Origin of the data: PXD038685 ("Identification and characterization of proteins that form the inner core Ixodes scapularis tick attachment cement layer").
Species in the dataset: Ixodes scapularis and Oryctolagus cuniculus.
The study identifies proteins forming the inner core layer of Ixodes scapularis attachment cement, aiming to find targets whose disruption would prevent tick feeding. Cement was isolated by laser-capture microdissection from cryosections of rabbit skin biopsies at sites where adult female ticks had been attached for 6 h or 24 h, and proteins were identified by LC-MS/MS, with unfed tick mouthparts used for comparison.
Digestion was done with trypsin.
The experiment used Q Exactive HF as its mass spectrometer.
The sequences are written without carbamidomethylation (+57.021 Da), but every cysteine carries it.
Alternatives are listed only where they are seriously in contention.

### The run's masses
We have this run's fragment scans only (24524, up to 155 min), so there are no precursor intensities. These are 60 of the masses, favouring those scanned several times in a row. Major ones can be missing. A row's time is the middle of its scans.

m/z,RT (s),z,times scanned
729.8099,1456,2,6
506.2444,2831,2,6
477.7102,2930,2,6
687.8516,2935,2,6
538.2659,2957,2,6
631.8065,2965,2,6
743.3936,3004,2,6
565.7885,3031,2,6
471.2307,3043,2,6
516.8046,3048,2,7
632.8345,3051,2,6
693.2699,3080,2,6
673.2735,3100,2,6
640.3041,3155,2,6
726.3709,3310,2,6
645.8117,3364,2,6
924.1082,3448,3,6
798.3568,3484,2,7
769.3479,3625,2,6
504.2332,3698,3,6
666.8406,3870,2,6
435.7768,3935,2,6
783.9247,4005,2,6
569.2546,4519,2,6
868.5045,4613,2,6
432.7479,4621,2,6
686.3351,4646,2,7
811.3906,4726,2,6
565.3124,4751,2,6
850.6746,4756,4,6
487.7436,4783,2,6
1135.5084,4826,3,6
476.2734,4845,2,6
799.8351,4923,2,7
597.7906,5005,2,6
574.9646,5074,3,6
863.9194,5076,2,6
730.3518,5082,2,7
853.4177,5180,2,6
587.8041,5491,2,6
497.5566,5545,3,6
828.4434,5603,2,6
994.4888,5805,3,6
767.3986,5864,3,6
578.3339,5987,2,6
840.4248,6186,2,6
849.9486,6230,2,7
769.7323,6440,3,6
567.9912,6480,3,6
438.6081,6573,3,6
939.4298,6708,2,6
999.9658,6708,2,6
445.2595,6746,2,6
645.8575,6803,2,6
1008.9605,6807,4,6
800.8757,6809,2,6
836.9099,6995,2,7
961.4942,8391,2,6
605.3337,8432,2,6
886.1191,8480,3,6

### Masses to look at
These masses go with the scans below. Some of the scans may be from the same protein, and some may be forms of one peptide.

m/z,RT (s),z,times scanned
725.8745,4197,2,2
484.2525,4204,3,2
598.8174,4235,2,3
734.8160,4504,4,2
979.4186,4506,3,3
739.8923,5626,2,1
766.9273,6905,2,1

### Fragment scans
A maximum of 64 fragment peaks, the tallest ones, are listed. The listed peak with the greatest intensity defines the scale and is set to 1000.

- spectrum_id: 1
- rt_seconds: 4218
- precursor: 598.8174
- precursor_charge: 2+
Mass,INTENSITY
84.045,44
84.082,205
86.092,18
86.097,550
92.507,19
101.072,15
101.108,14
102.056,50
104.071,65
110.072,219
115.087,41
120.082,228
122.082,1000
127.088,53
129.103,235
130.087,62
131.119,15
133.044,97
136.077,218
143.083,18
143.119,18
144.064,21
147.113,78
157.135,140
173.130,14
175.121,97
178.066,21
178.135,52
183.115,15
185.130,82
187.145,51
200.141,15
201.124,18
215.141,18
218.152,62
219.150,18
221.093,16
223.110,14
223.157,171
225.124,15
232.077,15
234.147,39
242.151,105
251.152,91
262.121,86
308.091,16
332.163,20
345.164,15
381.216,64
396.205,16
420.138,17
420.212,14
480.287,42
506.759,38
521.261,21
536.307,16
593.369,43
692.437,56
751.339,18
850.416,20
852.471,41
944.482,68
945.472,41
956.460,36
Explained peaks: 147.113 [y1 +K]; 218.152 [y2 +A]; 381.216 [y3 +Y]; 480.287 [y4 +V]; 593.369 [y5 +I]; 692.437 [y6 +V]; 852.471 [y7 +C]; 506.759 [y8^2 +C]; 185.130 [b2 +IA]; 345.164 [b3 +C]; 129.103 [y1-18]; 130.087 [y1-17]; 200.141 [y2-18]; 201.124 [y2-17]; 157.135 [a2]; 420.138 [int(CCV)]; 84.082 [K-17 immonium]; 86.097 [L/I immonium]; 101.108 [K immonium]; 133.044 [C(cam) immonium]; 136.077 [Y immonium]
Interpretation: IACCVIVYAK - secure, 99%

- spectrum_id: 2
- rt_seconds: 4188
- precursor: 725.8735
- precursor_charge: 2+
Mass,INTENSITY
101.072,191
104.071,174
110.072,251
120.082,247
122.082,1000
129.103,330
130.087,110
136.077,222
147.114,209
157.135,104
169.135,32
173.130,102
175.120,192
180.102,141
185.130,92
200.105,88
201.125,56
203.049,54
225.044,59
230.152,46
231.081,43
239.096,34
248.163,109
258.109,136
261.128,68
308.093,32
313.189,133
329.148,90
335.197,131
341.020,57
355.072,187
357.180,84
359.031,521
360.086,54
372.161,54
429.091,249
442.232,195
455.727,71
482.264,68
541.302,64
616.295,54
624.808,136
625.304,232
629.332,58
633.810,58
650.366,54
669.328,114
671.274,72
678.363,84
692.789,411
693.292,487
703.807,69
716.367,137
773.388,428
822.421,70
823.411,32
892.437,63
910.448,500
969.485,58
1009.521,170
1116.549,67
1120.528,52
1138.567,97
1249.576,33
Explained peaks: 147.114 [y1 +K]; 248.163 [y2 +T]; 335.197 [y3 +S]; 482.264 [y4 +F]; 629.332 [y5 +F]; 716.367 [y6 +S]; 773.388 [y7 +G]; 910.448 [y8 +H]; 455.727 [y8^2]; 1009.521 [y9 +V]; 1138.567 [y10 +E]; 633.810 [y11^2 +Q]; 669.328 [y12^2 +A]; 185.130 [b2 +LA]; 313.189 [b3 +Q]; 442.232 [b4 +E]; 541.302 [b5 +V]; 678.363 [b6 +H]; 822.421 [b8 +GS]; 969.485 [b9 +F]; 1116.549 [b10 +F]; 129.103 [y1-18]; 130.087 [y1-17]; 230.152 [y2-18]; 892.437 [y8-18]; 624.808 [y11-18^2]; 625.304 [y11-17^2]; 157.135 [a2]; 650.366 [a6]; 200.105 [int(AQ)]; 258.109 [int(QE)]; 329.148 [int(AQE)]; 357.180 [int(QEV)]; 101.072 [Q immonium]; 110.072 [H immonium]; 120.082 [F immonium]
Interpretation: LAQEVHGSFFSTK - secure, 99%

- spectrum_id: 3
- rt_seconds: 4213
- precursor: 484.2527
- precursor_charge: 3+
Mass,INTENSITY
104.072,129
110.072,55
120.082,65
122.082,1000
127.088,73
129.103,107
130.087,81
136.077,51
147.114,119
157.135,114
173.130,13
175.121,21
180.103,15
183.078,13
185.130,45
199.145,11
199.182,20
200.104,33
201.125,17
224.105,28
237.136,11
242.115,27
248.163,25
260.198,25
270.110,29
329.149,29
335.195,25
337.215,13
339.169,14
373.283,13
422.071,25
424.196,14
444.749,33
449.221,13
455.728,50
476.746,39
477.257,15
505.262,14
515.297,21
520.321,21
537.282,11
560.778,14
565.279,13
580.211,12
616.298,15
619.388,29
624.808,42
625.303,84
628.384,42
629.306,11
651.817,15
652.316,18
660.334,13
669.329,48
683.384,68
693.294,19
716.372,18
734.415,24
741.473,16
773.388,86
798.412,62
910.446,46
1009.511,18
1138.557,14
The same neutral mass as scan 2, in a different charge state and at about the same time. The peaks in common include scan 2's y3, y6, y7, y8, y8^2, y9, y10 and y12^2.
Explained peaks: 147.114 [y1 +K]; 248.163 [y2 +T]; 335.195 [y3 +S]; 716.372 [y6 +SFF]; 773.388 [y7 +G]; 910.446 [y8 +H]; 455.728 [y8^2]; 1009.511 [y9 +V]; 505.262 [y9^2]; 1138.557 [y10 +E]; 669.329 [y12^2 +AQ]; 185.130 [b2 +LA]; 129.103 [y1-18]; 130.087 [y1-17]; 560.778 [y10-18^2]; 624.808 [y11-18^2]; 625.303 [y11-17^2]; 660.334 [y12-18^2]; 157.135 [a2]; 329.149 [int(AQE)]; 110.072 [H immonium]; 120.082 [F immonium]
Interpretation: LAQEVHGSFFSTK - secure, 99%

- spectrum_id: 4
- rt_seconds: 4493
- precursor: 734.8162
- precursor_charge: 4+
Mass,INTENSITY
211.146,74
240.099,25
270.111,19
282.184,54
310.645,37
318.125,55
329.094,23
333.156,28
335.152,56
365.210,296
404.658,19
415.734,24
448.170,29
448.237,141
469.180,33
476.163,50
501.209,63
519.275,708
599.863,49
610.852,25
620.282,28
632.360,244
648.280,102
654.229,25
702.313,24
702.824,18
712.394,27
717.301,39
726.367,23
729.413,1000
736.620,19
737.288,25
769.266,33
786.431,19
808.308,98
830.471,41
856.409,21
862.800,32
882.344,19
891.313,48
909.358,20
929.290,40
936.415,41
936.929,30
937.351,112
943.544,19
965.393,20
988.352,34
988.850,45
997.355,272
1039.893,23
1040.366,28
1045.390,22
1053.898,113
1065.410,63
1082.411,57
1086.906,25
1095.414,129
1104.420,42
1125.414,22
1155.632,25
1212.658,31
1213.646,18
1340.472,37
Explained peaks: 335.152 [y2 +CR]; 448.237 [y3 +I]; 519.275 [y4 +A]; 632.360 [y5 +I]; 729.413 [y6 +P]; 365.210 [y6^2]; 415.734 [y7^2 +T]; 943.544 [y8 +L]; 1155.632 [y10 +PD]; 1212.658 [y11 +G]; 856.409 [y15^2]; 936.415 [y16^2 +C]; 501.209 [b5]; 648.280 [b6 +F]; 808.308 [b7 +C]; 404.658 [b7^2]; 937.351 [b8 +E]; 469.180 [b8^2]; 1065.410 [b9 +Q]; 1340.472 [b11 +CD]; 862.800 [b14^2 +CSH]; 891.313 [b15^2 +G]; 997.355 [b17^2 +PD]; 1053.898 [b18^2 +L]; 1104.420 [b19^2 +T]; 736.620 [b19^3]; 318.125 [y2-17]; 712.394 [y6-17]; 988.352 [b17-18^2]; 988.850 [b17-17^2]; 1045.390 [b18-17^2]; 1095.414 [b19-18^2]; 620.282 [a6]; 909.358 [a8]; 211.146 [int(PI)]; 270.111 [int(GPD)]; 282.184 [int(PIA)]
Interpretation: GGDRDFCEQCDCSHGPDLTPIAICR - secure, 99%

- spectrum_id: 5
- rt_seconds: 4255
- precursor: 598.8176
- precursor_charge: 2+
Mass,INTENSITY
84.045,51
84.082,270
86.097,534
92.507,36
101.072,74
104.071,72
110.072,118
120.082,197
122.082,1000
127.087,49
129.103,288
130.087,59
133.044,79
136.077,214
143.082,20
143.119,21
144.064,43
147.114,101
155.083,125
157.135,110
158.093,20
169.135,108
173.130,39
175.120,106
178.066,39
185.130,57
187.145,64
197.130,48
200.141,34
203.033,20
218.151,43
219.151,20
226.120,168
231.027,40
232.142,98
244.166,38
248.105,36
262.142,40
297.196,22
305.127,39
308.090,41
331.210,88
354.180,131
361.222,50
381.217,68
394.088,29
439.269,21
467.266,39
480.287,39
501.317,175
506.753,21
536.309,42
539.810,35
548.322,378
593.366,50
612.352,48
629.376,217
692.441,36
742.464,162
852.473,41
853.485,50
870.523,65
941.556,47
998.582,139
Same precursor as scan 1. Recurring here: scan 1's y1, y2, y3, y4, y5, y6, y7 and y8^2.
Explained peaks: 147.114 [y1 +K]; 218.151 [y2 +A]; 381.217 [y3 +Y]; 480.287 [y4 +V]; 593.366 [y5 +I]; 692.441 [y6 +V]; 852.473 [y7 +C]; 506.753 [y8^2 +C]; 185.130 [b2 +IA]; 129.103 [y1-18]; 130.087 [y1-17]; 200.141 [y2-18]; 157.135 [a2]; 84.082 [K-17 immonium]; 86.097 [L/I immonium]; 133.044 [C(cam) immonium]; 136.077 [Y immonium]
Interpretation: IACCVIVYAK - secure, 99%

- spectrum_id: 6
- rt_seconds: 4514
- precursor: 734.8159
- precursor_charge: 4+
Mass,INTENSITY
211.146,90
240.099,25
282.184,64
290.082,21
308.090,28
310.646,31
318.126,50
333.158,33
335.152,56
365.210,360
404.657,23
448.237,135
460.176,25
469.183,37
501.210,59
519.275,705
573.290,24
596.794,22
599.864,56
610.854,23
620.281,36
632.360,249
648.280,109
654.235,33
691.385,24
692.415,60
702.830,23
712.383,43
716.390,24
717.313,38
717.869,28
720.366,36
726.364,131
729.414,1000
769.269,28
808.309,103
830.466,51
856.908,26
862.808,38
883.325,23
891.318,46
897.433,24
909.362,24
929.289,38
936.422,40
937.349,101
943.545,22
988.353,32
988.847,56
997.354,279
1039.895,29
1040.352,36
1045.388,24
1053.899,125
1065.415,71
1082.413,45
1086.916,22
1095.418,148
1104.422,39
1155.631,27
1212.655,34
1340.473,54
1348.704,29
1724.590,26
The same precursor as scan 4 and at about the same time. Recurring here: that scan's y4, y5, y6, y6^2, y8, y10, y11 and y16^2.
Explained peaks: 335.152 [y2 +CR]; 448.237 [y3 +I]; 519.275 [y4 +A]; 632.360 [y5 +I]; 729.414 [y6 +P]; 365.210 [y6^2]; 830.466 [y7 +T]; 943.545 [y8 +L]; 1155.631 [y10 +PD]; 1212.655 [y11 +G]; 936.422 [y16^2]; 501.210 [b5]; 648.280 [b6 +F]; 808.309 [b7 +C]; 404.657 [b7^2]; 937.349 [b8 +E]; 469.183 [b8^2]; 1065.415 [b9 +Q]; 1340.473 [b11 +CD]; 1724.590 [b14 +CSH]; 862.808 [b14^2]; 891.318 [b15^2 +G]; 997.354 [b17^2 +PD]; 1053.899 [b18^2 +L]; 1104.422 [b19^2 +T]; 318.126 [y2-17]; 712.383 [y6-17]; 460.176 [b8-18^2]; 988.353 [b17-18^2]; 988.847 [b17-17^2]; 1045.388 [b18-17^2]; 1095.418 [b19-18^2]; 620.281 [a6]; 909.362 [a8]; 211.146 [int(PI)]; 282.184 [int(PIA)]; 290.082 [int(CE)]
Interpretation: GGDRDFCEQCDCSHGPDLTPIAICR - secure, 99%

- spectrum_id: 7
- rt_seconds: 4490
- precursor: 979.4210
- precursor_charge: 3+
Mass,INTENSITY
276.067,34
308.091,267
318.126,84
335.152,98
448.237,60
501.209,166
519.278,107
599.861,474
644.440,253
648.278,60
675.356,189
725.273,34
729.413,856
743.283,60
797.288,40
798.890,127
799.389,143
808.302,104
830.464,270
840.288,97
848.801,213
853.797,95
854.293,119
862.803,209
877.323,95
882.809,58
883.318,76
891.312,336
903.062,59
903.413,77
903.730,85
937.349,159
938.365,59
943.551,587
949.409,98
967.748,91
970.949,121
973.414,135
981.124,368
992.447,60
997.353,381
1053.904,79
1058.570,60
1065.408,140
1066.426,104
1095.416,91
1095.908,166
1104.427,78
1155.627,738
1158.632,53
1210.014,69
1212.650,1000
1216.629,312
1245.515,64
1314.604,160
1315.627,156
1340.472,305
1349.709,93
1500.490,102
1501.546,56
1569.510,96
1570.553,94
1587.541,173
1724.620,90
Same neutral mass as scan 4, in a different charge state and at about the same time. Shared peaks include scan 4's b19^2, y2, y3, y4, y6, y8, y10 and y11.
Explained peaks: 335.152 [y2 +CR]; 448.237 [y3 +I]; 519.278 [y4 +A]; 729.413 [y6 +PI]; 830.464 [y7 +T]; 943.551 [y8 +L]; 1058.570 [y9 +D]; 1155.627 [y10 +P]; 1212.650 [y11 +G]; 1349.709 [y12 +H]; 675.356 [y12^2]; 798.890 [y14^2 +CS]; 903.062 [y22^3]; 501.209 [b5]; 648.278 [b6 +F]; 808.302 [b7 +C]; 937.349 [b8 +E]; 1065.408 [b9 +Q]; 1340.472 [b11 +CD]; 1587.541 [b13 +CS]; 862.803 [b14^2 +H]; 891.312 [b15^2 +G]; 997.353 [b17^2 +PD]; 1053.904 [b18^2 +L]; 1104.427 [b19^2 +T]; 318.126 [y2-17]; 1210.014 [y20-17^2]; 853.797 [b14-18^2]; 854.293 [b14-17^2]; 1095.416 [b19-18^2]; 1095.908 [b19-17^2]; 973.414 [precursor-18^3]; 276.067 [int(CD)]; 799.389 [y14^2 13C]
Interpretation: GGDRDFCEQCDCSHGPDLTPIAICR - secure, 99%

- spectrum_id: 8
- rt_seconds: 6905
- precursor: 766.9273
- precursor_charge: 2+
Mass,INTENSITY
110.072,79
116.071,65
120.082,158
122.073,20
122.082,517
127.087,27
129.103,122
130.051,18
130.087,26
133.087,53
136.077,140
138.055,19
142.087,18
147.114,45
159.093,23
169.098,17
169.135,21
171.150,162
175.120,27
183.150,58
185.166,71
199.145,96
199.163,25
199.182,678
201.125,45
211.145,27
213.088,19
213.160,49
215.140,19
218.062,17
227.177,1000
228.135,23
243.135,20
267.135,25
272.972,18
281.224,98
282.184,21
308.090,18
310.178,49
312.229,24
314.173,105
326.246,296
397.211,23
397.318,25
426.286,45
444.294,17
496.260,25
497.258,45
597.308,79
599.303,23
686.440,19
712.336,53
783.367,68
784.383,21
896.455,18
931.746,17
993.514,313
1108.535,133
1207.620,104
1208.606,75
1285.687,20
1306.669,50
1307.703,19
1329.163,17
Explained peaks: 147.114 [y1 +K]; 310.178 [y2 +Y]; 496.260 [y3 +W]; 597.308 [y4 +T]; 712.336 [y5 +D]; 783.367 [y6 +A]; 896.455 [y7 +L]; 993.514 [y8 +P]; 497.258 [y8^2]; 1108.535 [y9 +D]; 1207.620 [y10 +V]; 1306.669 [y11 +V]; 227.177 [b2 +LL]; 326.246 [b3 +V]; 129.103 [y1-18]; 130.087 [y1-17]; 199.182 [a2]; 171.150 [int(VV-28)]; 183.150 [int(PL-28)]; 185.166 [int(LV-28)]; 199.145 [int(VV)]; 211.145 [int(PL)]; 213.088 [int(DP)]; 213.160 [int(LV)]; 282.184 [int(PLA)]; 312.229 [int(LVV)]; 314.173 [int(VVD)]; 397.211 [int(DPLA)]; 136.077 [Y immonium]; 159.093 [W immonium]
Interpretation: LLVVDPLADTWYK - secure, 99%

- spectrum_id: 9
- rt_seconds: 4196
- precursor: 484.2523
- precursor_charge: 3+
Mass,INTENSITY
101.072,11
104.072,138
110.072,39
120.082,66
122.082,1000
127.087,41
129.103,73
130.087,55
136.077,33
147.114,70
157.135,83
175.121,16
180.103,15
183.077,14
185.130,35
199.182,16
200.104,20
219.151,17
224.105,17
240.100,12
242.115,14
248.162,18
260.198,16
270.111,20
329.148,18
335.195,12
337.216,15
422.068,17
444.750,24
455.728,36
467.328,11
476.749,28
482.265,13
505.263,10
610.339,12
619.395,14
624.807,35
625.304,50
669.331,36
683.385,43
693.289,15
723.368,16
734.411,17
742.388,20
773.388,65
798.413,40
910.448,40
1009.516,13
Same precursor as scan 3 and at about the same time. Recurring here: that scan's y2, y3, y7, y8, y8^2, y9, y9^2 and y12^2.
Explained peaks: 147.114 [y1 +K]; 248.162 [y2 +T]; 335.195 [y3 +S]; 482.265 [y4 +F]; 773.388 [y7 +GSF]; 910.448 [y8 +H]; 455.728 [y8^2]; 1009.516 [y9 +V]; 505.263 [y9^2]; 669.331 [y12^2 +AQE]; 185.130 [b2 +LA]; 129.103 [y1-18]; 130.087 [y1-17]; 624.807 [y11-18^2]; 625.304 [y11-17^2]; 157.135 [a2]; 329.148 [int(AQE)]; 101.072 [Q immonium]; 110.072 [H immonium]; 120.082 [F immonium]
Interpretation: LAQEVHGSFFSTK - secure, 99%

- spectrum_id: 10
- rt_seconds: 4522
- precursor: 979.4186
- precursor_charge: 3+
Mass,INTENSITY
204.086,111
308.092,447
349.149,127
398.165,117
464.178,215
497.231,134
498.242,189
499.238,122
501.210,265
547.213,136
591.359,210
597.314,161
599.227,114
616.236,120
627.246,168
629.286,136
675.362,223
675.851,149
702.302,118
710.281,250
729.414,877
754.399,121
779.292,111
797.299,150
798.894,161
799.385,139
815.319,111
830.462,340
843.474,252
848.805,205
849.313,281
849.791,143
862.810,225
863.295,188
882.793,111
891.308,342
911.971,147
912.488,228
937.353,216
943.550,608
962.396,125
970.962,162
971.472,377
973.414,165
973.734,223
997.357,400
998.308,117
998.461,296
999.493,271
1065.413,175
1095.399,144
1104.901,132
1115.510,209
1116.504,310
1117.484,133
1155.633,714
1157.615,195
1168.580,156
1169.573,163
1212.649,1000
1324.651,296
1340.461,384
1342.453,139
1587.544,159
The same neutral mass as scan 6, in a different charge state and at about the same time. Recurring here: that scan's b14^2, b15^2, b17^2, y6, y7, y8, y10 and y11.
Explained peaks: 729.414 [y6]; 830.462 [y7 +T]; 943.550 [y8 +L]; 1155.633 [y10 +PD]; 1212.649 [y11 +G]; 675.362 [y12^2 +H]; 798.894 [y14^2 +CS]; 501.210 [b5]; 937.353 [b8 +FCE]; 1065.413 [b9 +Q]; 1340.461 [b11 +CD]; 1587.544 [b13 +CS]; 862.810 [b14^2 +H]; 891.308 [b15^2 +G]; 997.357 [b17^2 +PD]; 882.793 [b15-17^2]; 973.414 [precursor-18^3]; 973.734 [precursor-17^3]
Interpretation: GGDRDFCEQCDCSHGPDLTPIAICR - probable, 90%

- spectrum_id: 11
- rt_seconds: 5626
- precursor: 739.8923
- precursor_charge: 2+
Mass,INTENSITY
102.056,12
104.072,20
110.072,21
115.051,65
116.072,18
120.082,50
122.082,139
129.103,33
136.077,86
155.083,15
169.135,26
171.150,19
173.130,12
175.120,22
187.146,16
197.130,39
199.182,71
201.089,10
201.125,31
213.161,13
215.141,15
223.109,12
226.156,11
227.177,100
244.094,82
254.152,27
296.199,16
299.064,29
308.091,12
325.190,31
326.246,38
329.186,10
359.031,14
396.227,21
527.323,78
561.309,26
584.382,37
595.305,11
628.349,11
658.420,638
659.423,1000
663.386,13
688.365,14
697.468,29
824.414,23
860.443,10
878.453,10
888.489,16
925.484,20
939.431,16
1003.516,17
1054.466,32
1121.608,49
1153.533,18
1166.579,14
Explained peaks: 175.120 [y1 +R]; 595.305 [y4 +AWY]; 824.414 [y7 +GTA]; 939.431 [y8 +D]; 1054.466 [y9 +D]; 1153.533 [y10 +V]; 227.177 [b2 +LL]; 326.246 [b3 +V]; 199.182 [a2]; 136.077 [Y immonium]
Interpretation: LLVVDDGTAAWYR - probable, 90%

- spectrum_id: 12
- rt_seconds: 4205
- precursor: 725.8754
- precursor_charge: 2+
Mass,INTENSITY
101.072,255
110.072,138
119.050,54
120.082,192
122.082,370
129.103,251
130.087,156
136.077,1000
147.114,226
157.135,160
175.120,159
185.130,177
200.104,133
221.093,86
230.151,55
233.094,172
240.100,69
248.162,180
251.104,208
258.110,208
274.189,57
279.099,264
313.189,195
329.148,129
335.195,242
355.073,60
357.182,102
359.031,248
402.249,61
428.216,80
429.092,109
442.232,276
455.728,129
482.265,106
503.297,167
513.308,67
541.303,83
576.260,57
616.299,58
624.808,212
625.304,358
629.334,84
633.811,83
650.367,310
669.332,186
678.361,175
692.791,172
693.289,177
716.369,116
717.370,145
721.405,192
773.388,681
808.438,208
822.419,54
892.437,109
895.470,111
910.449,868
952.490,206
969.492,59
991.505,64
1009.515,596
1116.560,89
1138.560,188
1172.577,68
Same neutral mass as scan 3, in a different charge state and at about the same time. The peaks in common include scan 3's y3, y6, y7, y8, y8^2, y9, y10 and y12^2.
Explained peaks: 147.114 [y1 +K]; 248.162 [y2 +T]; 335.195 [y3 +S]; 482.265 [y4 +F]; 629.334 [y5 +F]; 716.369 [y6 +S]; 773.388 [y7 +G]; 910.449 [y8 +H]; 455.728 [y8^2]; 1009.515 [y9 +V]; 1138.560 [y10 +E]; 633.811 [y11^2 +Q]; 669.332 [y12^2 +A]; 185.130 [b2 +LA]; 313.189 [b3 +Q]; 442.232 [b4 +E]; 541.303 [b5 +V]; 678.361 [b6 +H]; 822.419 [b8 +GS]; 969.492 [b9 +F]; 1116.560 [b10 +F]; 129.103 [y1-18]; 130.087 [y1-17]; 230.151 [y2-18]; 892.437 [y8-18]; 991.505 [y9-18]; 624.808 [y11-18^2]; 625.304 [y11-17^2]; 157.135 [a2]; 513.308 [a5]; 650.367 [a6]; 200.104 [int(AQ)]; 240.100 [int(QE-18)]; 258.110 [int(QE)]; 329.148 [int(AQE)]; 357.182 [int(QEV)]; 428.216 [int(AQEV)]; 101.072 [Q immonium]; 110.072 [H immonium]; 120.082 [F immonium]
Interpretation: LAQEVHGSFFSTK - secure, 99%

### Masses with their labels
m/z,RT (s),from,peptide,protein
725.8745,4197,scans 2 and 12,LAQEVHGSFFSTK,Putative apolipophorin (A0A4D5RJ09)
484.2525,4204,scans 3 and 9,LAQEVHGSFFSTK,Putative apolipophorin (A0A4D5RJ09)
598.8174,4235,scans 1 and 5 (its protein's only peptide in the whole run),IACCVIVYAK,Superoxide dismutase [Cu-Zn] (B7QH32) (rests on one peptide)
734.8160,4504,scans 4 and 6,GGDRDFCEQCDCSHGPDLTPIAICR,Putative apolipophorin (A0A4D5RJ09)
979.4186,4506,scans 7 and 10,GGDRDFCEQCDCSHGPDLTPIAICR,Putative apolipophorin (A0A4D5RJ09)
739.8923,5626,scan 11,LLVVDDGTAAWYR,Putative na+/h+ exchange regulatory cofactor nhe-rf1 (A0A4D5RSP5)
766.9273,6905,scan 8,LLVVDPLADTWYK,Putative na+/h+ exchange regulatory cofactor nhe-rf1 (A0A4D5RSP5)

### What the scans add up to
- Scans 2, 3, 4, 6, 7, 9, 10 and 12: 2 peptides of Putative apolipophorin (A0A4D5RJ09). These scans cover residues 597-609 and 634-658 of its 676 residues.
- Scans 8 and 11: 2 peptides of Putative na+/h+ exchange regulatory cofactor nhe-rf1 (A0A4D5RSP5). These scans cover residues 91-103 and 255-267 of its 635 residues.